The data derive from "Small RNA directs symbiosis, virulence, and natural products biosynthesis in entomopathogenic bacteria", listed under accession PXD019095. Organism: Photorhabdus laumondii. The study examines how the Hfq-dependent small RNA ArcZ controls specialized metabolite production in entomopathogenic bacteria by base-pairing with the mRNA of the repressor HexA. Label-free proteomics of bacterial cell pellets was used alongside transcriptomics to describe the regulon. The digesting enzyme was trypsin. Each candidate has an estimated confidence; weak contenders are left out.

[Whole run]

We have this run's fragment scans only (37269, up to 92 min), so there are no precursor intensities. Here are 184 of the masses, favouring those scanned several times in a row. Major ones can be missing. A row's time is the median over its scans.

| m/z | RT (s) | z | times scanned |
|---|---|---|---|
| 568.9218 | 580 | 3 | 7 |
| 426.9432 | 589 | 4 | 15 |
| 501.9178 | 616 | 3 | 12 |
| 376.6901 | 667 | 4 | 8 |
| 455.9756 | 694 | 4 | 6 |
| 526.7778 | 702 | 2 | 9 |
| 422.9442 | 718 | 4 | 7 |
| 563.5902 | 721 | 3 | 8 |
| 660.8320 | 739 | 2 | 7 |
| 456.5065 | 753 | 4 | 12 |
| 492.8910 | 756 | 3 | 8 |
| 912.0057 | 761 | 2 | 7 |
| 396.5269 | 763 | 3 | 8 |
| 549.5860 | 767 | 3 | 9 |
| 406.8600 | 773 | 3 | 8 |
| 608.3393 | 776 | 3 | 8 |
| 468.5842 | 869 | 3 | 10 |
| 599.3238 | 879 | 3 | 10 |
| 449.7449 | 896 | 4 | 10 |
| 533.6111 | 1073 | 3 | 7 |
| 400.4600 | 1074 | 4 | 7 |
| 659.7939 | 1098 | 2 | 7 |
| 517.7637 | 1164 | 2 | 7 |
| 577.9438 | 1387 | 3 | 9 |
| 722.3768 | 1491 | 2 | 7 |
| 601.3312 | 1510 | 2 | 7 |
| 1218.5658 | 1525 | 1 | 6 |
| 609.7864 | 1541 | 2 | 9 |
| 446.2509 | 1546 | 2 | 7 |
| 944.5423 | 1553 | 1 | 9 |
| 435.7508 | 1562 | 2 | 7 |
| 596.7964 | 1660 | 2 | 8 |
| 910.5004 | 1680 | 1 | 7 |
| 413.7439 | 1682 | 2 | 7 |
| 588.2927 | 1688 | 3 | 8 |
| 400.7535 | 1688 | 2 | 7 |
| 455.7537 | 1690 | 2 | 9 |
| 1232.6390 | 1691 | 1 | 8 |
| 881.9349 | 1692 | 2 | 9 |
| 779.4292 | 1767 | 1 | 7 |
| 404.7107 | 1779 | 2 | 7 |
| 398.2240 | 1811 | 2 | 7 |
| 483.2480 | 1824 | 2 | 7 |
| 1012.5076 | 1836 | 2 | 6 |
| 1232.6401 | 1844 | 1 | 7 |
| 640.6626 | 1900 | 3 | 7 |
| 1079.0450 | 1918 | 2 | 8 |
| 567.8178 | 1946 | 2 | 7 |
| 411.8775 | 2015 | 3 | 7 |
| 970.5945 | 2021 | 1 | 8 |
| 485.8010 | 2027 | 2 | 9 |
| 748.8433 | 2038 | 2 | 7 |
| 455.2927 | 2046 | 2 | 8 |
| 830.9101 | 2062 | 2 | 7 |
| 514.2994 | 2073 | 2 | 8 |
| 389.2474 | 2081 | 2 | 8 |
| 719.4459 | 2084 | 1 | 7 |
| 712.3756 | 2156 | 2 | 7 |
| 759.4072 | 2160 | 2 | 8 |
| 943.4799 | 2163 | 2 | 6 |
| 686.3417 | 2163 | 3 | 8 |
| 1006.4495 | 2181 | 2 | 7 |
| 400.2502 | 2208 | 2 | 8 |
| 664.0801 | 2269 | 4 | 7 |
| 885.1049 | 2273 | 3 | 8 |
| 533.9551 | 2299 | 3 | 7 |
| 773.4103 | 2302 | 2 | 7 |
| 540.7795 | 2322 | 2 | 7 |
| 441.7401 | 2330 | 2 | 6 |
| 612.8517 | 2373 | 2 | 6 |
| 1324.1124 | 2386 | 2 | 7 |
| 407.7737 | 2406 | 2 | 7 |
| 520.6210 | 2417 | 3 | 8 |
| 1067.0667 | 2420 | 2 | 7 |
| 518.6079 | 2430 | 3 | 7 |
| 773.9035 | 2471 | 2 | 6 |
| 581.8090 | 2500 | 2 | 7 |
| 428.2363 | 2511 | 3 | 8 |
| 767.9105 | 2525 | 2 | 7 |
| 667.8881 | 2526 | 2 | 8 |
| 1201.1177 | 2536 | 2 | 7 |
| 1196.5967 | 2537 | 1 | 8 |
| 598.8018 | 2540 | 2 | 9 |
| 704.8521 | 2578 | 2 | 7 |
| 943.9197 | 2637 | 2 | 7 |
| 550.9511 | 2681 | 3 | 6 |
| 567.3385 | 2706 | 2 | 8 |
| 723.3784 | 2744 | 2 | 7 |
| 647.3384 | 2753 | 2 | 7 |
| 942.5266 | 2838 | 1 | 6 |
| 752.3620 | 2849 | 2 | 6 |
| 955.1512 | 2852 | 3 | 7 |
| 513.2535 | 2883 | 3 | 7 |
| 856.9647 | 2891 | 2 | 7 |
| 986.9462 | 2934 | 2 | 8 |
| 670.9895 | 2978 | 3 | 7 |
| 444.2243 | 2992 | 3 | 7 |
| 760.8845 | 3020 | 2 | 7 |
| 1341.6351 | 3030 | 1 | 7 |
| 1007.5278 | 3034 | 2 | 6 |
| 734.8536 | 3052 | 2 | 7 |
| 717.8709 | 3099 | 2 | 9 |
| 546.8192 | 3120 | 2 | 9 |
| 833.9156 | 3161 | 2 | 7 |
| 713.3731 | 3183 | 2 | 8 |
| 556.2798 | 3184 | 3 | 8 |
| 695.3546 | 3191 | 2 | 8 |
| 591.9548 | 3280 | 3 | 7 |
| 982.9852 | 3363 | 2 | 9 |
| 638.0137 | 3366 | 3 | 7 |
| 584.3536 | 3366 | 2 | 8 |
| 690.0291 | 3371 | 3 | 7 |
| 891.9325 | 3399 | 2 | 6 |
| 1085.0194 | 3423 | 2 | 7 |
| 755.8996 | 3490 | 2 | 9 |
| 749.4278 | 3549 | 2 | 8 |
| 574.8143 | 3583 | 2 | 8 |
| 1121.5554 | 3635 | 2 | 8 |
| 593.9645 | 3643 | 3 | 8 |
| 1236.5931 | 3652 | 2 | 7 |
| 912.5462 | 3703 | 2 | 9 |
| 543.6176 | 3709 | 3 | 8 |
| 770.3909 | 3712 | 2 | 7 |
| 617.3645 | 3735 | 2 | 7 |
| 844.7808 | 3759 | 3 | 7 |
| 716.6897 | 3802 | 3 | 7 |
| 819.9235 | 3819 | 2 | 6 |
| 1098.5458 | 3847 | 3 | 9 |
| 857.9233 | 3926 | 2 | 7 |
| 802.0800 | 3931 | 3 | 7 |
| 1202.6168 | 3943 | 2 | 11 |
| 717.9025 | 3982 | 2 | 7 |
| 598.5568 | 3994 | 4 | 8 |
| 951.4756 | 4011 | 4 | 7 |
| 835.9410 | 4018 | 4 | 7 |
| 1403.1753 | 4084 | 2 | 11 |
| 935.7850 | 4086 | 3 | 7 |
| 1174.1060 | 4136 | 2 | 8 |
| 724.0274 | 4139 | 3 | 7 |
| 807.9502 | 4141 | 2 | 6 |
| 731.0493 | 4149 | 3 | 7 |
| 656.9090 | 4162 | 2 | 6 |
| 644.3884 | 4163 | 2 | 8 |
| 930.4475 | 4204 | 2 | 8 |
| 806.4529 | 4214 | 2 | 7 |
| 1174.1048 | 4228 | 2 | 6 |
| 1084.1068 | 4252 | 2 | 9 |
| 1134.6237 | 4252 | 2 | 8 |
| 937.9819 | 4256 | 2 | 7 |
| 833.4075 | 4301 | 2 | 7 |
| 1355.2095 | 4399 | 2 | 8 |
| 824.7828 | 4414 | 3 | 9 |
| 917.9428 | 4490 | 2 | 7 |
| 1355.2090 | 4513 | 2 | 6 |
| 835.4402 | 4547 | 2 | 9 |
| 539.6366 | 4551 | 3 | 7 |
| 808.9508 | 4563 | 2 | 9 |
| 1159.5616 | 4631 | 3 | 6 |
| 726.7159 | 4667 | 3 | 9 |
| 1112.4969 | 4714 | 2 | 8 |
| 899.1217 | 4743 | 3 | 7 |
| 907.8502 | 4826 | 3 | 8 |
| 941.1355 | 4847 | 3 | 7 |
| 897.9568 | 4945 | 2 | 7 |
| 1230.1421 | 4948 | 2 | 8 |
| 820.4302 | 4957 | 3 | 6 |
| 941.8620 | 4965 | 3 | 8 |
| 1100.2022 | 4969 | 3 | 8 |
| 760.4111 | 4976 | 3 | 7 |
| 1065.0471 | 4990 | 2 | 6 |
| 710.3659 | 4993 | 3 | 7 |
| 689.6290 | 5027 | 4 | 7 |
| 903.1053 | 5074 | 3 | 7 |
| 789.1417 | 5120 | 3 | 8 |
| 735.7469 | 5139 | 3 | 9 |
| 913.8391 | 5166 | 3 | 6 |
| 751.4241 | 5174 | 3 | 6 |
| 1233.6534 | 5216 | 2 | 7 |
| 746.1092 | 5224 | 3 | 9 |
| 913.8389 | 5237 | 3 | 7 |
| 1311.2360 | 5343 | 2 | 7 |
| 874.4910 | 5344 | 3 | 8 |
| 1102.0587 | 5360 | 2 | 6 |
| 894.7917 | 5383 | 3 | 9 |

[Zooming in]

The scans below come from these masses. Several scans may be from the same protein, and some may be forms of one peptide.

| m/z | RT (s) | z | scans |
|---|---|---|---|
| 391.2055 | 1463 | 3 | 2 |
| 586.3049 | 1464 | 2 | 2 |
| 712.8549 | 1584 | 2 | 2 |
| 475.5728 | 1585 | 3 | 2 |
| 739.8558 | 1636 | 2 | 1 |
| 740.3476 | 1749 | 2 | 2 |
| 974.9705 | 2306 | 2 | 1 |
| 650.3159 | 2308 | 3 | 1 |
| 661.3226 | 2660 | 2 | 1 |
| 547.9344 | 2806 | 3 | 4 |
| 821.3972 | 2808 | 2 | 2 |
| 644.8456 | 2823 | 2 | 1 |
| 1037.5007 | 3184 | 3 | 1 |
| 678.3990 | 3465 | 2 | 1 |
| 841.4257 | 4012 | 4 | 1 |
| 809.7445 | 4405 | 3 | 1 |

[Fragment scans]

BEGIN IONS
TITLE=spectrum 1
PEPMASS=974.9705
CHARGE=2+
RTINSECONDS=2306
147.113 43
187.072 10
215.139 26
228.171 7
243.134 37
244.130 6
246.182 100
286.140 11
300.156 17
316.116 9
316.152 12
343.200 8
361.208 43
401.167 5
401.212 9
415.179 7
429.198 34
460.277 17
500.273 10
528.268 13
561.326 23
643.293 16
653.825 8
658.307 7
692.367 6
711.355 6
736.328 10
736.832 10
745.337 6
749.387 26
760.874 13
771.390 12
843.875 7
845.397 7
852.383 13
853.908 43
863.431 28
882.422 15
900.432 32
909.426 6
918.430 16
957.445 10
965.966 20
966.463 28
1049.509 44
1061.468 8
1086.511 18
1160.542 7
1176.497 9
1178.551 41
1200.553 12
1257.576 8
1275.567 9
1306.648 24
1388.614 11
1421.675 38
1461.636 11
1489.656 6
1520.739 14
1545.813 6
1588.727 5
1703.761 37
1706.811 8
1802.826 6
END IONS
Ion assignments: 147.113 y_1+, 246.182 y_2+, 361.208 y_3+, 460.277 y_4+, 561.326 y_5+, 692.367 y_6+, 749.387 y_7+, 863.431 y_8+, 1049.509 y_9+, 1178.551 y_10+, 1306.648 y_11+, 653.825 y_11++, 1421.675 y_12+, 1520.739 y_13+, 760.874 y_13++, 1706.811 y_15+, 853.908 y_15++, 918.430 y_16++, 243.134 b_2+, 300.156 b_3+, 429.198 b_4+, 528.268 b_5+, 643.293 b_6+, 771.390 b_7+, 900.432 b_8+, 1086.511 b_9+, 1200.553 b_10+, 1257.576 b_11+, 1388.614 b_12+, 1489.656 b_13+, 745.337 b_13++, 1588.727 b_14+, 1703.761 b_15+, 852.383 b_15++, 1802.826 b_16+, 228.171 y_2-H2O+, 343.200 y_3-H2O+, 1160.542 y_10-H2O+, 909.426 y_16-H2O++, 882.422 b_8-H2O+, 736.328 b_13-H2O++, 843.875 b_15-NH3++, 215.139 a_2+, 500.273 a_5+, 965.966 precursor-H2O++, 966.463 precursor-NH3++, 187.072 int EG, 244.130 int DK, 286.140 int GEV, 316.116 int EGE, 316.152 int TVD, 401.167 int GEVD, 415.179 int EGEV, 736.832 b_13-H2O++ iso1
Sequences that fit:
- LEGEVDKEWNGMTVDVK (prob. 99%)

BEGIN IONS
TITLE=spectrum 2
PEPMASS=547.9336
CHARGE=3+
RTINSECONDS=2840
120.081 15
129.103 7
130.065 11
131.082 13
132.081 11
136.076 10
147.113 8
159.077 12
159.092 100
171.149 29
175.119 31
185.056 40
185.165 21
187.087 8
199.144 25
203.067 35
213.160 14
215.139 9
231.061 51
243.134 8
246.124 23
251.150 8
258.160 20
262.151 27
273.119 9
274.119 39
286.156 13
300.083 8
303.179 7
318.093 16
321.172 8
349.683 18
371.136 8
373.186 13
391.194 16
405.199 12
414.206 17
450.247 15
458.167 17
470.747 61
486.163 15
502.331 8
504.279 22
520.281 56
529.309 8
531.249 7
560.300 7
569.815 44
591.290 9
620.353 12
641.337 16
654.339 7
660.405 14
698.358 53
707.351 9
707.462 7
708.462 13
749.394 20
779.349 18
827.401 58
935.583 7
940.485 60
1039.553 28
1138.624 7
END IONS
Ion assignments: 175.119 y_1+, 262.151 y_2+, 391.194 y_3+, 504.279 y_4+, 641.337 y_5+, 321.172 y_5++, 698.358 y_6+, 349.683 y_6++, 827.401 y_7+, 414.206 y_7++, 940.485 y_8+, 470.747 y_8++, 1039.553 y_9+, 520.281 y_9++, 1138.624 y_10+, 569.815 y_10++, 231.061 b_2+, 318.093 b_3+, 373.186 y_3-H2O+, 405.199 y_7-H2O++, 654.339 y_11-NH3++, 300.083 b_3-H2O+, 486.163 b_4-H2O+, 203.067 a_2+, 171.149 int VV-CO, 185.165 int VL-CO, 199.144 int VV, 213.160 int VL, 215.139 int LE-CO, 243.134 int LE, 246.124 int SW-CO, 258.160 int WV-CO, 274.119 int SW, 286.156 int WV, 159.092 imm W
Sequences that fit:
- DDSWVVLEGHIESR (prob. 99%)
Apparently also in the isolation window: HLPQDMGIEVAFAGR, 3+, precursor 547.61. Ions: 251.150 b_2+, 303.179 y_3+, 450.247 y_4+, 591.290 b_5+, 620.353 y_6+, 749.394 y_7+, 779.349 b_7+

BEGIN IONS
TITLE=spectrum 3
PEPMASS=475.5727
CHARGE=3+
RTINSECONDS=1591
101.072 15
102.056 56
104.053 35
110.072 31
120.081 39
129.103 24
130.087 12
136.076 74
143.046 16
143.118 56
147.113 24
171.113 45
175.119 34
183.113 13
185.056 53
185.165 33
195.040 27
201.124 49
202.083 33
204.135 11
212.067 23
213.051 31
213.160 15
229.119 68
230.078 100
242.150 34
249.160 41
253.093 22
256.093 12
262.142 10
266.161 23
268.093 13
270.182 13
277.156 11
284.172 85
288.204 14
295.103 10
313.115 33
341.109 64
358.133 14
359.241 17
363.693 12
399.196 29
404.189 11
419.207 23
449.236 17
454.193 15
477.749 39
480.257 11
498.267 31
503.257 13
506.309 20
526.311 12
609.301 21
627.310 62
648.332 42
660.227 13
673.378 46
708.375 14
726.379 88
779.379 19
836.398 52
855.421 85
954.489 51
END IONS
Ion assignments: 147.113 y_1+, 284.172 y_2+, 399.196 y_3+, 498.267 y_4+, 627.310 y_5+, 726.379 y_6+, 363.693 y_6++, 855.421 y_7+, 954.489 y_8+, 477.749 y_8++, 230.078 b_2+, 358.133 b_4+, 129.103 y_1-H2O+, 130.087 y_1-NH3+, 266.161 y_2-H2O+, 480.257 y_4-H2O+, 609.301 y_5-H2O+, 708.375 y_6-H2O+, 419.207 y_7-H2O++, 212.067 b_2-H2O+, 213.051 b_2-NH3+, 341.109 b_4-NH3+, 454.193 b_5-NH3+, 202.083 a_2+, 143.118 int GI-CO, 171.113 int GI, 185.165 int IV-CO, 201.124 int VE-CO, 213.160 int IV, 229.119 int VE, 242.150 int AGI, 253.093 int DH, 270.182 int GIV, 102.056 imm E, 110.072 imm H
Sequences that fit:
- DNAGIVEVEVDHK (prob. 99%)

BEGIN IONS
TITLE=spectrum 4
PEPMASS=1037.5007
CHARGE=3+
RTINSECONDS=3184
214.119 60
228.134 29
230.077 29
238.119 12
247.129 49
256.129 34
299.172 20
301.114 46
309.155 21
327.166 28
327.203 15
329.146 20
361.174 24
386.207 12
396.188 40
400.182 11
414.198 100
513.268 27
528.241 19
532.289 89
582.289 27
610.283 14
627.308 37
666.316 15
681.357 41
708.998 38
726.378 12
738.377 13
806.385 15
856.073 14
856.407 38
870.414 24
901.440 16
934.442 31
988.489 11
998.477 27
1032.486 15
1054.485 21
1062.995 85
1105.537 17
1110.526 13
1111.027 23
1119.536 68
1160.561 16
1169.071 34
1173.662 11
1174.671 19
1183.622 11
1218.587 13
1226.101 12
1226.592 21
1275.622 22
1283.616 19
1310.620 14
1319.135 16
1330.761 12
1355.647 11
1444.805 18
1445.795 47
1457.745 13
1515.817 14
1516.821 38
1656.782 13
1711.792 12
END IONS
Ion assignments: none made
Sequences that fit: no confident match

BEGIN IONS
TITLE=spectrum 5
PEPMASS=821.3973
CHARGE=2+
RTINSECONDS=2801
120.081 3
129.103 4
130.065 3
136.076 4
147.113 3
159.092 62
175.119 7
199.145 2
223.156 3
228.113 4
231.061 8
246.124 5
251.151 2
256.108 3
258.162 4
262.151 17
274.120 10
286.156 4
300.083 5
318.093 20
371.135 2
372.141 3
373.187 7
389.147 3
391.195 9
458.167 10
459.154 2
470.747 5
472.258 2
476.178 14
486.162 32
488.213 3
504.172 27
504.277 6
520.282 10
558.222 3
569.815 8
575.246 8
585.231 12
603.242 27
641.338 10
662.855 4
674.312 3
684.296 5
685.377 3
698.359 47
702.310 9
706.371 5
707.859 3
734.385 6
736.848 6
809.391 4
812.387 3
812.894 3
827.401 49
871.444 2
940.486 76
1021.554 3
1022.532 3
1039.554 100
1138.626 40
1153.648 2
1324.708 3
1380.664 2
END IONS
Same neutral mass as scan 2, in a different charge state. Recurring here: that scan's y_6+, y_7+, y_8+, y_8++, y_9+, y_9++, y_10+ and y_10++.
Ion assignments: 175.119 y_1+, 262.151 y_2+, 391.195 y_3+, 504.277 y_4+, 641.338 y_5+, 698.359 y_6+, 827.401 y_7+, 940.486 y_8+, 470.747 y_8++, 1039.554 y_9+, 520.282 y_9++, 1138.626 y_10+, 569.815 y_10++, 1324.708 y_11+, 662.855 y_11++, 706.371 y_12++, 231.061 b_2+, 318.093 b_3+, 504.172 b_4+, 603.242 b_5+, 702.310 b_6+, 373.187 y_3-H2O+, 809.391 y_7-H2O+, 1022.532 y_9-NH3+, 300.083 b_3-H2O+, 486.162 b_4-H2O+, 585.231 b_5-H2O+, 684.296 b_6-H2O+, 476.178 a_4+, 575.246 a_5+, 674.312 a_6+, 812.387 precursor-H2O++, 199.145 int VV, 223.156 int HI-CO, 246.124 int SW-CO, 251.151 int HI, 256.108 int SW-H2O, 258.162 int WV-CO, 274.120 int SW, 286.156 int WV, 371.135 int DSW-H2O, 389.147 int DSW, 472.258 int SWVV, 488.213 int DSWV, 159.092 imm W, 812.894 precursor-H2O++ iso1
Sequences that fit:
- DDSWVVLEGHIESR (prob. 99%)

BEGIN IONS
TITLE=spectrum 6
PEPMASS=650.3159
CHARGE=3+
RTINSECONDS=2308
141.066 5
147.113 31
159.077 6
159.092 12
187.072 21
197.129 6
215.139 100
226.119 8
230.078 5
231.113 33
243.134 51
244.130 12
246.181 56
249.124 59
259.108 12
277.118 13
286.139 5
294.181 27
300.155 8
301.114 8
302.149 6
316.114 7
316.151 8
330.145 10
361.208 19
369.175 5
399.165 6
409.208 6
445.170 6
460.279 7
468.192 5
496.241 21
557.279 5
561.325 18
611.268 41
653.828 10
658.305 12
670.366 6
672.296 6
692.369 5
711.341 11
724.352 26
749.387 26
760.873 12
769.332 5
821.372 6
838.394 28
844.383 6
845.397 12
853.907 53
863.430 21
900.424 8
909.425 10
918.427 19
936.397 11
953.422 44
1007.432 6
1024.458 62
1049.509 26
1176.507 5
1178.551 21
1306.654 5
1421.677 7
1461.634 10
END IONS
Same neutral mass as scan 1, in a different charge state and at about the same time. Recurring here: scan 1's y_9+, y_10+, y_11+, y_11++, y_12+, y_13++, y_15++ and y_16++.
Ion assignments: 147.113 y_1+, 246.181 y_2+, 361.208 y_3+, 460.279 y_4+, 561.325 y_5+, 692.369 y_6+, 749.387 y_7+, 863.430 y_8+, 1049.509 y_9+, 1178.551 y_10+, 1306.654 y_11+, 653.828 y_11++, 1421.677 y_12+, 711.341 y_12++, 760.873 y_13++, 853.907 y_15++, 918.427 y_16++, 243.134 b_2+, 300.155 b_3+, 900.424 b_8+, 909.425 y_16-H2O++, 215.139 a_2+, 159.077 int EG-CO, 187.072 int EG, 244.130 int DK, 286.139 int GEV, 316.114 int EGE, 316.151 int TVD, 159.092 imm W
Sequences that fit:
- LEGEVDKEWNGMTVDVK (prob. 99%)
Apparently also in the isolation window: EFADNLDSDFK, 2+, precursor 650.79. Ions: 277.118 b_2+, 294.181 y_2+, 409.208 y_3+, 496.241 y_4+, 611.268 y_5+, 724.352 y_6+, 838.394 y_7+, 953.422 y_8+, 1024.458 y_9+

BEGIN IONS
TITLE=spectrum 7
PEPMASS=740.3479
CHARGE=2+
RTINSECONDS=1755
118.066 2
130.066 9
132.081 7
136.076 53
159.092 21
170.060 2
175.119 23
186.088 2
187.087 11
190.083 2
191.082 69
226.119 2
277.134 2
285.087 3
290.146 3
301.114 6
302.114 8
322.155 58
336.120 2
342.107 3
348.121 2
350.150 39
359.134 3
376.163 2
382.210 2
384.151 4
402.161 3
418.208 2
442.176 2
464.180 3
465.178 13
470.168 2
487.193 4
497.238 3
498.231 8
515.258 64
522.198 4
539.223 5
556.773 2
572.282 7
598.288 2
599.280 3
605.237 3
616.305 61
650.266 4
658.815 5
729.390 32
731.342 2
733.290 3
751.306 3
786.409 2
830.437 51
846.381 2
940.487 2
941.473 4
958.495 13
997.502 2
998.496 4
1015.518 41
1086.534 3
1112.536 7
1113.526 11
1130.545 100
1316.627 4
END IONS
Ion assignments: 175.119 y_1+, 290.146 y_2+, 418.208 y_3+, 515.258 y_4+, 616.305 y_5+, 729.390 y_6+, 830.437 y_7+, 958.495 y_8+, 1015.518 y_9+, 1130.545 y_10+, 1316.627 y_11+, 658.815 y_11++, 350.150 b_2+, 465.178 b_3+, 522.198 b_4+, 751.306 b_6+, 498.231 y_4-NH3+, 599.280 y_5-NH3+, 940.487 y_8-H2O+, 941.473 y_8-NH3+, 997.502 y_9-H2O+, 998.496 y_9-NH3+, 1112.536 y_10-H2O+, 1113.526 y_10-NH3+, 556.773 y_10-H2O++, 733.290 b_6-H2O+, 846.381 b_7-H2O+, 322.155 a_2+, 731.342 precursor-H2O++, 186.088 int GQ, 226.119 int PQ, 301.114 int N[Deamidated]GQ, 302.114 int WN[Deamidated], 359.134 int WN[Deamidated]G, 402.161 int N[Deamidated]GQT, 487.193 int WN[Deamidated]GQ, 136.076 imm Y, 159.092 imm W
Sequences that fit:
- YWN[Deamidated]GQTITPQDR (prob. 99%)

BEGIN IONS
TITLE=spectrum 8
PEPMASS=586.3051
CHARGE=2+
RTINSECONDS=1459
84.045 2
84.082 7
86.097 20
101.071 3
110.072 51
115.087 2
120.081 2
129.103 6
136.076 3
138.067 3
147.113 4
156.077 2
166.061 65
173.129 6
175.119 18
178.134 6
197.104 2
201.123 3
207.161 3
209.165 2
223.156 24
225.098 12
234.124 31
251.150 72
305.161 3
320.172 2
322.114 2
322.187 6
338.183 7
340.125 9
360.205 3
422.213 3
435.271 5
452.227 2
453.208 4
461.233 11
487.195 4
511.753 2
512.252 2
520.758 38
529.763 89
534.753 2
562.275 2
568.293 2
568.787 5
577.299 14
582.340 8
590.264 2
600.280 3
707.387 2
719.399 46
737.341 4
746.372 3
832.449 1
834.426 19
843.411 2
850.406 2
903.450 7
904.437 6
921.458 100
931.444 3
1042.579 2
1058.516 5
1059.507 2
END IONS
Ion assignments: 175.119 y_1+, 322.187 y_2+, 435.271 y_3+, 582.340 y_4+, 719.399 y_5+, 360.205 y_5++, 834.426 y_6+, 921.458 y_7+, 461.233 y_7++, 1058.516 y_8+, 529.763 y_8++, 251.150 b_2+, 338.183 b_3+, 453.208 b_4+, 590.264 b_5+, 737.341 b_6+, 305.161 y_2-NH3+, 903.450 y_7-H2O+, 904.437 y_7-NH3+, 452.227 y_7-H2O++, 520.758 y_8-H2O++, 320.172 b_3-H2O+, 223.156 a_2+, 562.275 a_5+, 577.299 precursor-H2O++, 197.104 int HS-CO, 225.098 int HS, 322.114 int HSD-H2O, 340.125 int HSD, 487.195 int SDHF, 86.097 imm L/I, 110.072 imm H, 120.081 imm F, 1059.507 y_8+ iso1
Sequences that fit:
- IHSDHFIFR (prob. 99%)

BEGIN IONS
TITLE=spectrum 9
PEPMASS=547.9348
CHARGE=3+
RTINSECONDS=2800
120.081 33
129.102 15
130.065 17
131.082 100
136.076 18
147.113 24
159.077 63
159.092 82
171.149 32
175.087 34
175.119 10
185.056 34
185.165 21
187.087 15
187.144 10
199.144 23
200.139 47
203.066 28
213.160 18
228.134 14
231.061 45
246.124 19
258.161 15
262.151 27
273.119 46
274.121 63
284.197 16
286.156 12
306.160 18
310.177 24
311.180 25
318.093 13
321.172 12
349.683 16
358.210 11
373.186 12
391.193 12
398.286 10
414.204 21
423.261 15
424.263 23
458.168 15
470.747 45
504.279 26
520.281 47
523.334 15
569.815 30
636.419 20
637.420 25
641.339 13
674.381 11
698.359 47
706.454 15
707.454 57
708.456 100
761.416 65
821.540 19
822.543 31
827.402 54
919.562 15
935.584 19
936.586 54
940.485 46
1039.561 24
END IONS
The same neutral mass as scan 5, in a different charge state and at about the same time. The peaks in common include scan 5's y_5+, y_6+, y_7+, y_8+, y_8++, y_9+, y_9++ and y_10++.
Ion assignments: 175.119 y_1+, 262.151 y_2+, 391.193 y_3+, 504.279 y_4+, 641.339 y_5+, 321.172 y_5++, 698.359 y_6+, 349.683 y_6++, 827.402 y_7+, 414.204 y_7++, 940.485 y_8+, 470.747 y_8++, 1039.561 y_9+, 520.281 y_9++, 569.815 y_10++, 231.061 b_2+, 318.093 b_3+, 373.186 y_3-H2O+, 203.066 a_2+, 159.092 imm W
Sequences that fit:
- DDSWVVLEGHIESR (prob. 99%)

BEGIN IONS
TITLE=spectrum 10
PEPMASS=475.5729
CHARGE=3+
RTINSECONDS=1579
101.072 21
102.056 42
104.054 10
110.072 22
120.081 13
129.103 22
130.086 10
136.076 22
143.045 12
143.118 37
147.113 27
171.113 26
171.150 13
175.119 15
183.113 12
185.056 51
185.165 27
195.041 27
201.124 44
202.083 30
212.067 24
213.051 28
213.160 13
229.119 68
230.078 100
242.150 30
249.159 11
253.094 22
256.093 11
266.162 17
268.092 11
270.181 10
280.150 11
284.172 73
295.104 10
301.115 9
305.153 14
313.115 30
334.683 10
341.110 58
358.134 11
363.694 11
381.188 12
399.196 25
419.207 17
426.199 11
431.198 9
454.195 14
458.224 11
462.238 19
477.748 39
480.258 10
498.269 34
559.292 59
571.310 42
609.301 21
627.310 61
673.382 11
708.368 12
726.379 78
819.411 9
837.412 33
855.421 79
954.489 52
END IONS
The same precursor as scan 3 and at about the same time. Recurring here: scan 3's y_3+, y_4+, y_5+, y_6+, y_6++, y_7+, y_8+ and y_8++.
Ion assignments: 147.113 y_1+, 284.172 y_2+, 399.196 y_3+, 498.269 y_4+, 627.310 y_5+, 726.379 y_6+, 363.694 y_6++, 855.421 y_7+, 954.489 y_8+, 477.748 y_8++, 230.078 b_2+, 301.115 b_3+, 358.134 b_4+, 129.103 y_1-H2O+, 130.086 y_1-NH3+, 266.162 y_2-H2O+, 381.188 y_3-H2O+, 480.258 y_4-H2O+, 609.301 y_5-H2O+, 305.153 y_5-H2O++, 708.368 y_6-H2O+, 837.412 y_7-H2O+, 419.207 y_7-H2O++, 212.067 b_2-H2O+, 213.051 b_2-NH3+, 341.110 b_4-NH3+, 454.195 b_5-NH3+, 202.083 a_2+, 143.118 int GI-CO, 171.113 int GI, 185.165 int IV-CO, 201.124 int VE-CO, 213.160 int IV, 229.119 int VE, 242.150 int AGI, 253.094 int DH, 270.181 int GIV, 102.056 imm E, 110.072 imm H
Sequences that fit:
- DNAGIVEVEVDHK (prob. 99%)

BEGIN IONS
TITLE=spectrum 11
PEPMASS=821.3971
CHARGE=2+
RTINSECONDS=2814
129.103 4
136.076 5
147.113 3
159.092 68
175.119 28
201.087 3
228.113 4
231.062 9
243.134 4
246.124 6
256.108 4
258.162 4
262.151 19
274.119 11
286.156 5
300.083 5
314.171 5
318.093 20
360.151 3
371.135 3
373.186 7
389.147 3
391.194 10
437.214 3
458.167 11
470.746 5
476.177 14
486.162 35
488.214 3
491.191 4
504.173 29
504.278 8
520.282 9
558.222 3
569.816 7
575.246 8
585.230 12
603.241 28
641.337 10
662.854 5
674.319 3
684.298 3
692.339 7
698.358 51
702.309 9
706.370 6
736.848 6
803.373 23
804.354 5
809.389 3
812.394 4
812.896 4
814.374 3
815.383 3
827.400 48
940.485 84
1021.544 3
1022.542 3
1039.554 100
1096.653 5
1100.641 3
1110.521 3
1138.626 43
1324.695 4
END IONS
The same precursor as scan 5 and at about the same time. The peaks in common include that scan's y_8++, y_9+, y_9++, y_10+, y_10++, y_11+, y_11++ and y_12++.
Ion assignments: 175.119 y_1+, 262.151 y_2+, 391.194 y_3+, 504.278 y_4+, 641.337 y_5+, 698.358 y_6+, 827.400 y_7+, 940.485 y_8+, 470.746 y_8++, 1039.554 y_9+, 520.282 y_9++, 1138.626 y_10+, 569.816 y_10++, 1324.695 y_11+, 662.854 y_11++, 706.370 y_12++, 231.062 b_2+, 318.093 b_3+, 504.173 b_4+, 603.241 b_5+, 702.309 b_6+, 373.186 y_3-H2O+, 809.389 y_7-H2O+, 1021.544 y_9-H2O+, 300.083 b_3-H2O+, 486.162 b_4-H2O+, 585.230 b_5-H2O+, 684.298 b_6-H2O+, 476.177 a_4+, 575.246 a_5+, 674.319 a_6+, 812.394 precursor-H2O++, 243.134 int LE, 246.124 int SW-CO, 256.108 int SW-H2O, 258.162 int WV-CO, 274.119 int SW, 286.156 int WV, 371.135 int DSW-H2O, 389.147 int DSW, 437.214 int LEGH, 488.214 int DSWV, 159.092 imm W, 812.896 precursor-H2O++ iso1, 1022.542 y_9-H2O+ iso1
Sequences that fit:
- DDSWVVLEGHIESR (prob. 99%)

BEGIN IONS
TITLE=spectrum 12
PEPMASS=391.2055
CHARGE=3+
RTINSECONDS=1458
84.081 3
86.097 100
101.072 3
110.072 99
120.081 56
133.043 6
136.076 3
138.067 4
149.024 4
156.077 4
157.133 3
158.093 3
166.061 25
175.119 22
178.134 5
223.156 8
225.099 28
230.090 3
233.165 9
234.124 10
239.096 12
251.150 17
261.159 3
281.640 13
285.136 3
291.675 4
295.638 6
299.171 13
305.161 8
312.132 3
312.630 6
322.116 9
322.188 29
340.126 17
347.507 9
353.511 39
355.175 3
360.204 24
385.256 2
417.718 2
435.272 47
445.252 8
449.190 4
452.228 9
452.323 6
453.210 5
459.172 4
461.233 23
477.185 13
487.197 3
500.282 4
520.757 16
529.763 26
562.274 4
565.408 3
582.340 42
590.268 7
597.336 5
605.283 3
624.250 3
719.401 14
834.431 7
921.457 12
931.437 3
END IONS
Same neutral mass as scan 8, in a different charge state and at about the same time. The peaks in common include that scan's y_3+, y_4+, y_5+, y_5++, y_6+, y_7+, y_7++ and y_8++.
Ion assignments: 175.119 y_1+, 322.188 y_2+, 435.272 y_3+, 582.340 y_4+, 291.675 y_4++, 719.401 y_5+, 360.204 y_5++, 834.431 y_6+, 417.718 y_6++, 921.457 y_7+, 461.233 y_7++, 529.763 y_8++, 353.511 y_8+++, 251.150 b_2+, 453.210 b_4+, 590.268 b_5+, 295.638 b_5++, 158.093 y_1-NH3+, 305.161 y_2-NH3+, 452.228 y_7-H2O++, 520.757 y_8-H2O++, 223.156 a_2+, 562.274 a_5+, 225.099 int HS, 233.165 int FI-CO, 261.159 int FI, 285.136 int HF, 322.116 int HSD-H2O, 340.126 int HSD, 477.185 int HSDH, 487.197 int SDHF, 86.097 imm L/I, 110.072 imm H, 120.081 imm F
Sequences that fit:
- IHSDHFIFR (prob. 99%)

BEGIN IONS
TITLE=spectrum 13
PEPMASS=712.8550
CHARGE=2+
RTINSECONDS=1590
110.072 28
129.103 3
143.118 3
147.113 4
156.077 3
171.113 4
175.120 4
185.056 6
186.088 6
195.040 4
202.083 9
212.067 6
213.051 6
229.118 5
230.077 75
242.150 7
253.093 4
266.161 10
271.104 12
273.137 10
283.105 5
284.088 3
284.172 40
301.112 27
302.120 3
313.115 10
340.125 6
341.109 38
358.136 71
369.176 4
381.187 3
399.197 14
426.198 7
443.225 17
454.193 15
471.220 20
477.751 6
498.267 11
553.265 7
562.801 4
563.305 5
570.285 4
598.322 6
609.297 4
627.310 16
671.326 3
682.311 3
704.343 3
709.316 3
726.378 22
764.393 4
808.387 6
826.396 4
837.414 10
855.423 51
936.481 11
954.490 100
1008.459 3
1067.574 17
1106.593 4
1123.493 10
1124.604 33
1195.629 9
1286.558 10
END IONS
Same neutral mass as scan 3, in a different charge state and at about the same time. Recurring here: scan 3's y_2+, y_3+, y_4+, y_5+, y_6+, y_7+, y_8+ and y_8++.
Ion assignments: 147.113 y_1+, 284.172 y_2+, 399.197 y_3+, 498.267 y_4+, 627.310 y_5+, 726.378 y_6+, 855.423 y_7+, 954.490 y_8+, 477.751 y_8++, 1067.574 y_9+, 1124.604 y_10+, 562.801 y_10++, 1195.629 y_11+, 598.322 y_11++, 230.077 b_2+, 301.112 b_3+, 358.136 b_4+, 471.220 b_5+, 570.285 b_6+, 129.103 y_1-H2O+, 266.161 y_2-H2O+, 381.187 y_3-H2O+, 609.297 y_5-H2O+, 837.414 y_7-H2O+, 936.481 y_8-H2O+, 1106.593 y_10-H2O+, 212.067 b_2-H2O+, 213.051 b_2-NH3+, 283.105 b_3-H2O+, 284.088 b_3-NH3+, 340.125 b_4-H2O+, 341.109 b_4-NH3+, 454.193 b_5-NH3+, 553.265 b_6-NH3+, 682.311 b_7-NH3+, 202.083 a_2+, 443.225 a_5+, 704.343 precursor-NH3++, 143.118 int GI-CO, 171.113 int GI, 186.088 int NA, 229.118 int VE, 242.150 int AGI, 253.093 int DH, 110.072 imm H, 302.120 b_3+ iso1, 563.305 y_10++ iso1
Sequences that fit:
- DNAGIVEVEVDHK (prob. 99%)

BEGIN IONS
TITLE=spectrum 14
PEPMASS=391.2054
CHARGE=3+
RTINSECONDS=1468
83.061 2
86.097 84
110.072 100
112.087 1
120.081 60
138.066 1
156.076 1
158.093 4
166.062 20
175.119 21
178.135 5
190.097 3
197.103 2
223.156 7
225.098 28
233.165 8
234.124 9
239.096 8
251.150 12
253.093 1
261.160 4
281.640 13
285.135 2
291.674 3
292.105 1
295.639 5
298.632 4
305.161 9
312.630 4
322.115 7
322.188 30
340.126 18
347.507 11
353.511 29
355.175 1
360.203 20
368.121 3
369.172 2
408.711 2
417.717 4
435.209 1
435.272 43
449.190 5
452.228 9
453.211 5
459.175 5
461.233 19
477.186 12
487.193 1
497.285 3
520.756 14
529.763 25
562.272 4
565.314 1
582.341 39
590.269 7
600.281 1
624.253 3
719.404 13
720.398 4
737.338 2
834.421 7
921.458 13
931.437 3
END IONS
The same precursor as scan 12 and at about the same time. Recurring here: that scan's y_5+, y_5++, y_6+, y_6++, y_7+, y_7++, y_8++ and y_8+++.
Ion assignments: 175.119 y_1+, 322.188 y_2+, 435.272 y_3+, 582.341 y_4+, 291.674 y_4++, 719.404 y_5+, 360.203 y_5++, 834.421 y_6+, 417.717 y_6++, 921.458 y_7+, 461.233 y_7++, 529.763 y_8++, 353.511 y_8+++, 251.150 b_2+, 453.211 b_4+, 590.269 b_5+, 295.639 b_5++, 737.338 b_6+, 369.172 b_6++, 158.093 y_1-NH3+, 305.161 y_2-NH3+, 565.314 y_4-NH3+, 408.711 y_6-H2O++, 452.228 y_7-H2O++, 520.756 y_8-H2O++, 223.156 a_2+, 562.272 a_5+, 197.103 int HS-CO, 225.098 int HS, 233.165 int FI-CO, 253.093 int DH, 261.160 int FI, 285.135 int HF, 322.115 int HSD-H2O, 340.126 int HSD, 477.186 int HSDH, 487.193 int SDHF, 86.097 imm L/I, 110.072 imm H, 112.087 imm R-NH3, 120.081 imm F, 720.398 y_5+ iso1
Sequences that fit:
- IHSDHFIFR (prob. 99%)

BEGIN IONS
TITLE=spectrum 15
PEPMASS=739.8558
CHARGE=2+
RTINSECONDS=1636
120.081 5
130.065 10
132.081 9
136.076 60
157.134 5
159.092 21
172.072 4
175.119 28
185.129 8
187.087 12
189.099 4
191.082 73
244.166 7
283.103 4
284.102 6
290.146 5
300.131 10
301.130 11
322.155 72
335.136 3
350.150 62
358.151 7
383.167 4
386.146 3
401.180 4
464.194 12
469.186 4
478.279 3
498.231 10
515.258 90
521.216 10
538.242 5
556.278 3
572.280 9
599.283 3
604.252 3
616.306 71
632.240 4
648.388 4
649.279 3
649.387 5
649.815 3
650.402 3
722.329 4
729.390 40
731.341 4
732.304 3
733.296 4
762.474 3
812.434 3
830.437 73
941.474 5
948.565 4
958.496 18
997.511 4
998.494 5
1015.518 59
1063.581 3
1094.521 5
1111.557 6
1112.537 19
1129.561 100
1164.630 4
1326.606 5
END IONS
Against scan 7, the neutral mass is about 0.98 Da lighter. Recurring here: that scan's y_1+, y_2+, y_4+, y_5+, y_6+, y_7+, y_8+ and y_9+. Moved by the same mass: that scan's b_3+ to 464.194, b_4+ to 521.216, y_10+ to 1129.561.
Ion assignments: 175.119 y_1+, 290.146 y_2+, 515.258 y_4+, 616.306 y_5+, 729.390 y_6+, 830.437 y_7+, 958.496 y_8+, 1015.518 y_9+, 1129.561 y_10+, 350.150 b_2+, 464.194 b_3+, 521.216 b_4+, 649.279 b_5+, 401.180 y_3-NH3+, 498.231 y_4-NH3+, 599.283 y_5-NH3+, 812.434 y_7-H2O+, 941.474 y_8-NH3+, 997.511 y_9-H2O+, 998.494 y_9-NH3+, 1111.557 y_10-H2O+, 1112.537 y_10-NH3+, 556.278 y_10-H2O++, 649.815 y_11-NH3++, 732.304 b_6-H2O+, 733.296 b_6-NH3+, 322.155 a_2+, 731.341 precursor-NH3++, 172.072 int NG, 300.131 int NGQ, 301.130 int WN, 358.151 int WNG, 136.076 imm Y, 159.092 imm W
Sequences that fit:
- YWNGQTITPQDR (prob. 99%)

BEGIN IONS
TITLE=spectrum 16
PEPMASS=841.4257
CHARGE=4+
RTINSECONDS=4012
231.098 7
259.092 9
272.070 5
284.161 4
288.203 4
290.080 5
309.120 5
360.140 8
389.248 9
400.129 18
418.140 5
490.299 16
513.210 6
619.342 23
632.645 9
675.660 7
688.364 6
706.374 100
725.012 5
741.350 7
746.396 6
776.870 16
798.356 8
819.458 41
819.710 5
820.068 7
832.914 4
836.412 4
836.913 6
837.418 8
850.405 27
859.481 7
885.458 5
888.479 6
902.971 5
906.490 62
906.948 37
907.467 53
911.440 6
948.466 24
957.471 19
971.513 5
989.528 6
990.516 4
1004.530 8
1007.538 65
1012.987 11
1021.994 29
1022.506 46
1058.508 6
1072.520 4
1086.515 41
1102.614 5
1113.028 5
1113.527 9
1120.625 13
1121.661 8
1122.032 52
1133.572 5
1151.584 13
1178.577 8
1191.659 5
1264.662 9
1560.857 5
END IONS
Ion assignments: 288.203 y_2+, 389.248 y_3+, 490.299 y_4+, 619.342 y_5+, 706.374 y_6+, 819.458 y_7+, 906.490 y_8+, 1007.538 y_9+, 1120.625 y_10+, 1191.659 y_11+, 798.356 b_7+, 911.440 b_8+, 1058.508 b_9+, 741.350 b_13++, 776.870 b_14++, 850.405 b_15++, 906.948 b_16++, 957.471 b_17++, 1021.994 b_18++, 1086.515 b_19++, 1122.032 b_20++, 1178.577 b_21++, 688.364 y_6-H2O+, 888.479 y_8-H2O+, 989.528 y_9-H2O+, 990.516 y_9-NH3+, 1102.614 y_10-H2O+, 948.466 b_17-H2O++, 1012.987 b_18-H2O++, 1113.028 b_20-H2O++, 1113.527 b_20-NH3++, 836.913 precursor-H2O++++, 231.098 int TE, 259.092 int EE, 360.140 int TEE, 1022.506 b_18++ iso1
Sequences that fit:
- LSSC[Carbamidomethyl]HNVLFTGHQAFLTEEALTSISETTLR (prob. 99%)

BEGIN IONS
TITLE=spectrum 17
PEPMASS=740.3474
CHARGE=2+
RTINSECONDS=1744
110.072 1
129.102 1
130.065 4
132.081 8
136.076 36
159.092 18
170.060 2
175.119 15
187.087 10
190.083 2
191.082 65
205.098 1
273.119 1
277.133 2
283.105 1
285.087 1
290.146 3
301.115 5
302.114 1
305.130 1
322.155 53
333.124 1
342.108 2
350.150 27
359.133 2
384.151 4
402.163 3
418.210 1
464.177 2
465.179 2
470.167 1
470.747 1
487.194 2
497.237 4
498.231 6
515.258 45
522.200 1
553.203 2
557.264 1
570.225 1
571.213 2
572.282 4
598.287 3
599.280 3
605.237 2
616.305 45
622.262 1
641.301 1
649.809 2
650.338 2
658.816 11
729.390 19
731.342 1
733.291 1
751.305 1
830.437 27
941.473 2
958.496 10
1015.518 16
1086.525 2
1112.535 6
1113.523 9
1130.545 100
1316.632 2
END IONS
The same precursor as scan 7 and at about the same time. Shared peaks include scan 7's y_5+, y_6+, y_7+, y_8+, y_9+, y_10+, y_11+ and y_11++.
Ion assignments: 175.119 y_1+, 290.146 y_2+, 418.210 y_3+, 515.258 y_4+, 616.305 y_5+, 729.390 y_6+, 830.437 y_7+, 958.496 y_8+, 1015.518 y_9+, 1130.545 y_10+, 1316.632 y_11+, 658.816 y_11++, 350.150 b_2+, 465.179 b_3+, 522.200 b_4+, 751.305 b_6+, 273.119 y_2-NH3+, 498.231 y_4-NH3+, 599.280 y_5-NH3+, 941.473 y_8-NH3+, 470.747 y_8-H2O++, 1112.535 y_10-H2O+, 1113.523 y_10-NH3+, 557.264 y_10-NH3++, 649.809 y_11-H2O++, 733.291 b_6-H2O+, 322.155 a_2+, 731.342 precursor-H2O++, 301.115 int N[Deamidated]GQ, 302.114 int WN[Deamidated], 359.133 int WN[Deamidated]G, 402.163 int N[Deamidated]GQT, 487.194 int WN[Deamidated]GQ, 136.076 imm Y, 159.092 imm W
Sequences that fit:
- YWN[Deamidated]GQTITPQDR (prob. 99%)

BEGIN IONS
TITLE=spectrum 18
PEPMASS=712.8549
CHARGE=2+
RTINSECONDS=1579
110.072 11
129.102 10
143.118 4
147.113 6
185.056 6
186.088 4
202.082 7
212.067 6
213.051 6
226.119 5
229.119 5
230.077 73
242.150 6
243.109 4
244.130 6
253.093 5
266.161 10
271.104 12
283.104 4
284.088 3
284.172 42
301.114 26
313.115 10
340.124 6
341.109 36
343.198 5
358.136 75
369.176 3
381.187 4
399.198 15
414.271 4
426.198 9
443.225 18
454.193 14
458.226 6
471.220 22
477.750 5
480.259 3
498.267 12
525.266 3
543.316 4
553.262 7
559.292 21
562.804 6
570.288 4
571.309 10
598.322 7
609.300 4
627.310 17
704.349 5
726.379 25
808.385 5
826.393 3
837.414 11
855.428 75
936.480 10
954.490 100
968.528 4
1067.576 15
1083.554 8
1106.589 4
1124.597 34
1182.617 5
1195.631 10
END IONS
Same precursor as scan 13 and at about the same time. Shared peaks include scan 13's y_7+, y_8+, y_8++, y_9+, y_10+, y_10++, y_11+ and y_11++.
Ion assignments: 147.113 y_1+, 284.172 y_2+, 399.198 y_3+, 498.267 y_4+, 627.310 y_5+, 726.379 y_6+, 855.428 y_7+, 954.490 y_8+, 477.750 y_8++, 1067.576 y_9+, 1124.597 y_10+, 562.804 y_10++, 1195.631 y_11+, 598.322 y_11++, 230.077 b_2+, 301.114 b_3+, 358.136 b_4+, 471.220 b_5+, 570.288 b_6+, 129.102 y_1-H2O+, 266.161 y_2-H2O+, 381.187 y_3-H2O+, 480.259 y_4-H2O+, 609.300 y_5-H2O+, 837.414 y_7-H2O+, 936.480 y_8-H2O+, 1106.589 y_10-H2O+, 212.067 b_2-H2O+, 213.051 b_2-NH3+, 283.104 b_3-H2O+, 284.088 b_3-NH3+, 340.124 b_4-H2O+, 341.109 b_4-NH3+, 454.193 b_5-NH3+, 553.262 b_6-NH3+, 202.082 a_2+, 443.225 a_5+, 704.349 precursor-NH3++, 186.088 int NA, 229.119 int VE, 242.150 int AGI, 243.109 int NAG, 253.093 int DH, 110.072 imm H
Sequences that fit:
- DNAGIVEVEVDHK (prob. 99%)

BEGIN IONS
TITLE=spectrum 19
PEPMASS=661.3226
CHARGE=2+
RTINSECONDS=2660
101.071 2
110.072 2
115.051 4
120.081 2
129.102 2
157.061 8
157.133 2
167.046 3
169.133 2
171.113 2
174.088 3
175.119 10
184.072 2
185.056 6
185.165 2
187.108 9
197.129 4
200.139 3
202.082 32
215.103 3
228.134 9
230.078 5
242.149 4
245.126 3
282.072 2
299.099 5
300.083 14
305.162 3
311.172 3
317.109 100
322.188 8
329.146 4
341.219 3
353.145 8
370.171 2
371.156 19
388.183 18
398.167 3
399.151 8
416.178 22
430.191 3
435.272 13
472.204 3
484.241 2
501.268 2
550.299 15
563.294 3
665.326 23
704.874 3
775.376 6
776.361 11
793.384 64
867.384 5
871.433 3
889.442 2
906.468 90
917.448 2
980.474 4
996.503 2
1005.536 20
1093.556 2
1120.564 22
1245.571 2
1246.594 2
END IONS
Ion assignments: 175.119 y_1+, 322.188 y_2+, 435.272 y_3+, 550.299 y_4+, 665.326 y_5+, 793.384 y_6+, 906.468 y_7+, 1005.536 y_8+, 1120.564 y_9+, 202.082 b_2+, 317.109 b_3+, 416.178 b_4+, 305.162 y_2-NH3+, 775.376 y_6-H2O+, 776.361 y_6-NH3+, 889.442 y_7-NH3+, 184.072 b_2-H2O+, 185.056 b_2-NH3+, 299.099 b_3-H2O+, 300.083 b_3-NH3+, 398.167 b_4-H2O+, 399.151 b_4-NH3+, 174.088 a_2+, 388.183 a_4+, 187.108 int DV-CO, 215.103 int DV, 230.078 int ND, 242.149 int IQ, 329.146 int NDV, 341.219 int VIQ, 472.204 int IQDD, 101.071 imm Q, 120.081 imm F
Sequences that fit:
- SNDVIQDDIFR (prob. 99%)

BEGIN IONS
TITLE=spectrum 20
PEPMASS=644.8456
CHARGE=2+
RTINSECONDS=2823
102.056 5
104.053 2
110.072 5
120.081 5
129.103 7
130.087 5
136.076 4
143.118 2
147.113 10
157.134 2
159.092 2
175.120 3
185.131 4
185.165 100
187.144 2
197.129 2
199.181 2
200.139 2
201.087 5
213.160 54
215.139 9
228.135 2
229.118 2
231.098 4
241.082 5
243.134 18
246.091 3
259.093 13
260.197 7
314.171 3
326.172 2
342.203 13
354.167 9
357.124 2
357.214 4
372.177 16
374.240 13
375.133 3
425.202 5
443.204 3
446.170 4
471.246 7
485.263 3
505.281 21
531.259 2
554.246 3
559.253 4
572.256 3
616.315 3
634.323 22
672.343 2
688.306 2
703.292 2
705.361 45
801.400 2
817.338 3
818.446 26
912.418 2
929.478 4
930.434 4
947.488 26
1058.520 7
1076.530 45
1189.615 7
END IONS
Ion assignments: 147.113 y_1+, 260.197 y_2+, 374.240 y_3+, 505.281 y_4+, 634.323 y_5+, 705.361 y_6+, 818.446 y_7+, 947.488 y_8+, 1076.530 y_9+, 1189.615 y_10+, 213.160 b_2+, 342.203 b_3+, 471.246 b_4+, 129.103 y_1-H2O+, 130.087 y_1-NH3+, 357.214 y_3-NH3+, 616.315 y_5-H2O+, 929.478 y_8-H2O+, 1058.520 y_9-H2O+, 185.165 a_2+, 157.134 int LA-CO, 185.131 int LA, 200.139 int NI-CO, 201.087 int AE, 215.139 int LE-CO, 228.135 int NI, 231.098 int EE-CO, 241.082 int EE-H2O, 243.134 int LE, 246.091 int MN, 259.093 int EE, 314.171 int ELA, 354.167 int LEE-H2O, 357.124 int EMN-H2O, 372.177 int LEE, 375.133 int EMN, 446.170 int AEMN, 485.263 int LEEL, 102.056 imm E, 104.053 imm M
Sequences that fit:
- VLEELAEMNIK (prob. 99%)

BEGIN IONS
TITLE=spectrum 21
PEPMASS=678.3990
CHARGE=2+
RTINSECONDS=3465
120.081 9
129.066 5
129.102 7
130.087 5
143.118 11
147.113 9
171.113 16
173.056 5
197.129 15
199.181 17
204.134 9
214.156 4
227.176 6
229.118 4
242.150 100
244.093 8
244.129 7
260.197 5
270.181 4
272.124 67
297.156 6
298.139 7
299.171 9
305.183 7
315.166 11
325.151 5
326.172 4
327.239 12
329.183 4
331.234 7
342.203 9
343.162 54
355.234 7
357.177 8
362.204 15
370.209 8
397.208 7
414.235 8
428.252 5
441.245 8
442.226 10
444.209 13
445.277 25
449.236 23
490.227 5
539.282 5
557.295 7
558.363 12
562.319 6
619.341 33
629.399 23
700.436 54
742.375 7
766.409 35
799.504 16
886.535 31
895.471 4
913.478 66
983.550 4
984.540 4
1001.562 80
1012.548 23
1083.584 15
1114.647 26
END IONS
Ion assignments: 147.113 y_1+, 260.197 y_2+, 331.234 y_3+, 445.277 y_4+, 558.363 y_5+, 629.399 y_6+, 700.436 y_7+, 799.504 y_8+, 886.535 y_9+, 1001.562 y_10+, 1114.647 y_11+, 129.066 b_2+, 242.150 b_3+, 355.234 b_4+, 557.295 b_6+, 129.102 y_1-H2O+, 130.087 y_1-NH3+, 428.252 y_4-NH3+, 983.550 y_10-H2O+, 984.540 y_10-NH3+, 539.282 b_6-H2O+, 214.156 a_3+, 327.239 a_4+, 143.118 int VA-CO, 171.113 int VA, 199.181 int LI-CO, 227.176 int LI, 229.118 int ID, 299.171 int AIN, 329.183 int SVAA, 342.203 int LID, 370.209 int AAIN
Sequences that fit:
- GALIDSVAAINALK (prob. 99%)
Apparently also in the isolation window: GDVAVFFGLSGTGK, 2+, precursor 677.85. Ions: 173.056 b_2+, 204.134 y_2+, 272.124 b_3+, 305.183 y_3+, 343.162 b_4+, 362.204 y_4+, 442.226 b_5+, 449.236 y_5+, 562.319 y_6+, 619.341 y_7+, 766.409 y_8+, 913.478 y_9+, 1012.548 y_10+, 1083.584 y_11+

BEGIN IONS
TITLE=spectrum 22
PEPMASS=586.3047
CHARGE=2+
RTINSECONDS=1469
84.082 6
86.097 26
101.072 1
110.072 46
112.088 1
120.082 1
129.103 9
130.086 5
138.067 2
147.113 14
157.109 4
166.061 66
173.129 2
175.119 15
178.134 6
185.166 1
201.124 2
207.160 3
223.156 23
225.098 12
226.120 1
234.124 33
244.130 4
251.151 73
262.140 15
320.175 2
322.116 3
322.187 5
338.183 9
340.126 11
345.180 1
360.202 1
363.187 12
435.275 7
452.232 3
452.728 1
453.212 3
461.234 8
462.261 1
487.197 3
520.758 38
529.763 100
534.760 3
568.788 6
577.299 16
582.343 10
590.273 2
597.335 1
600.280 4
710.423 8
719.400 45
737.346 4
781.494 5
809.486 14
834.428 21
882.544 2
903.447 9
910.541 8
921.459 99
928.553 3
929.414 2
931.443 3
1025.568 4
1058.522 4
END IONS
Same neutral mass as scan 12, at another charge and at about the same time. The peaks in common include that scan's y_3+, y_4+, y_5+, y_5++, y_6+, y_7+, y_7++ and y_8++.
Ion assignments: 175.119 y_1+, 322.187 y_2+, 435.275 y_3+, 582.343 y_4+, 719.400 y_5+, 360.202 y_5++, 834.428 y_6+, 921.459 y_7+, 461.234 y_7++, 1058.522 y_8+, 529.763 y_8++, 251.151 b_2+, 338.183 b_3+, 453.212 b_4+, 590.273 b_5+, 737.346 b_6+, 157.109 y_1-H2O+, 903.447 y_7-H2O+, 452.232 y_7-H2O++, 520.758 y_8-H2O++, 320.175 b_3-H2O+, 223.156 a_2+, 577.299 precursor-H2O++, 225.098 int HS, 322.116 int HSD-H2O, 340.126 int HSD, 487.197 int SDHF, 86.097 imm L/I, 110.072 imm H, 112.088 imm R-NH3, 120.082 imm F, 452.728 y_7-H2O++ iso1
Sequences that fit:
- IHSDHFIFR (prob. 99%)

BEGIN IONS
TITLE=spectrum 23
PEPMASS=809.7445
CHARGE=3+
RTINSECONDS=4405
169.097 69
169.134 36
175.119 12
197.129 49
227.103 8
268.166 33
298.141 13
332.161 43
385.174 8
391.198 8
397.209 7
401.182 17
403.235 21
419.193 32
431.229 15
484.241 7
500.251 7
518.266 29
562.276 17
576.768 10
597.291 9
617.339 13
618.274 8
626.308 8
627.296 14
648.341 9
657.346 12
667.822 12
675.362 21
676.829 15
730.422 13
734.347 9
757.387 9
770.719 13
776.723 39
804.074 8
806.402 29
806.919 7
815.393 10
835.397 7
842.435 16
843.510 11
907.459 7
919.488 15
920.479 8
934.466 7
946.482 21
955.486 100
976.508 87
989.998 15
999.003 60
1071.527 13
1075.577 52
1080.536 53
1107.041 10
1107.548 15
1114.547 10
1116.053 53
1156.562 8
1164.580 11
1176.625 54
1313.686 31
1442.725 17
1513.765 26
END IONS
Ion assignments: 175.119 y_1+, 562.276 y_4+, 675.362 y_5+, 806.402 y_6+, 919.488 y_7+, 976.508 y_8+, 1075.577 y_9+, 1176.625 y_10+, 1313.686 y_11+, 657.346 y_11++, 1442.725 y_12+, 1513.765 y_13+, 757.387 y_13++, 806.919 y_14++, 842.435 y_15++, 955.486 y_17++, 999.003 y_18++, 1080.536 y_19++, 1116.053 y_20++, 1164.580 y_21++, 776.723 y_21+++, 197.129 b_2+, 268.166 b_3+, 431.229 b_4+, 518.266 b_5+, 815.393 b_8+, 1114.547 b_11+, 626.308 b_12++, 676.829 b_13++, 648.341 y_11-H2O++, 946.482 y_17-H2O++, 989.998 y_18-H2O++, 1071.527 y_19-H2O++, 1107.041 y_20-H2O++, 1107.548 y_20-NH3++, 500.251 b_5-H2O+, 667.822 b_13-H2O++, 169.134 a_2+, 403.235 a_4+, 804.074 precursor-NH3+++, 169.097 int PA, 227.103 int PE, 298.141 int PEA, 332.161 int PAY, 385.174 int SPEA, 397.209 int PEAV, 419.193 int PAYS, 597.291 int PEAVAE, 920.479 y_7+ iso1
Sequences that fit:
- VPAYSPEAVAEHTVGLMLC[Carbamidomethyl]LNR (prob. 99%)

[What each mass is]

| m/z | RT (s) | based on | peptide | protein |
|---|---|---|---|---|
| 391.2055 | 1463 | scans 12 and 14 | IHSDHFIFR | YgiW/YdeI family stress tolerance OB fold protein (A0A6L9JID1) |
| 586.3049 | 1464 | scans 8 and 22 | IHSDHFIFR | YgiW/YdeI family stress tolerance OB fold protein (A0A6L9JID1) |
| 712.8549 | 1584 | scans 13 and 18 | DNAGIVEVEVDHK | YgiW/YdeI family stress tolerance OB fold protein (A0A6L9JID1) |
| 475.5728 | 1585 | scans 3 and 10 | DNAGIVEVEVDHK | YgiW/YdeI family stress tolerance OB fold protein (A0A6L9JID1) |
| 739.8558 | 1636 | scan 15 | YWNGQTITPQDR | YgiW/YdeI family stress tolerance OB fold protein (A0A6L9JID1) |
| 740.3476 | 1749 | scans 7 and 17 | YWN[Deamidated]GQTITPQDR | YgiW/YdeI family stress tolerance OB fold protein (A0A6L9JID1) |
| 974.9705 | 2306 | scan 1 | LEGEVDKEWNGMTVDVK | YgiW/YdeI family stress tolerance OB fold protein (A0A6L9JID1) |
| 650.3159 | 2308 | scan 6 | LEGEVDKEWNGMTVDVK | YgiW/YdeI family stress tolerance OB fold protein (A0A6L9JID1) |
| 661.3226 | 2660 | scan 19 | SNDVIQDDIFR | 2-hydroxyacid dehydrogenase (A0A6L9JI17) |
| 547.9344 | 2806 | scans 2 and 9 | DDSWVVLEGHIESR | YgiW/YdeI family stress tolerance OB fold protein (A0A6L9JID1) |
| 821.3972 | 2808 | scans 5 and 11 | DDSWVVLEGHIESR | YgiW/YdeI family stress tolerance OB fold protein (A0A6L9JID1) |
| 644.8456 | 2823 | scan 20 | VLEELAEMNIK | 2-hydroxyacid dehydrogenase (A0A6L9JI17) |
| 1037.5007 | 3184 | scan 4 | unknown | - |
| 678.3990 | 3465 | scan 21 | GALIDSVAAINALK | 2-hydroxyacid dehydrogenase (A0A6L9JI17) |
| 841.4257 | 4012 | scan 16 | LSSC[Carbamidomethyl]HNVLFTGHQAFLTEEALTSISETTLR | 2-hydroxyacid dehydrogenase (A0A6L9JI17) |
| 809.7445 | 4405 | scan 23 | VPAYSPEAVAEHTVGLMLC[Carbamidomethyl]LNR | 2-hydroxyacid dehydrogenase (A0A6L9JI17) |

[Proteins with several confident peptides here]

- Scans 1, 2, 3, 5, 6, 7, 8, 9, 10, 11, 12, 13, 14, 15, 17, 18 and 22: 5 peptides of YgiW/YdeI family stress tolerance OB fold protein (GPY51_03035, A0A6L9JID1). These scans cover residues 67-114 and 117-133 of its 139 residues.
- Scans 16, 19, 20, 21 and 23: 5 peptides of 2-hydroxyacid dehydrogenase (GPY51_06410, A0A6L9JI17). These scans cover residues 62-72, 99-120, 237-250, 274-284 and 286-315 of its 334 residues.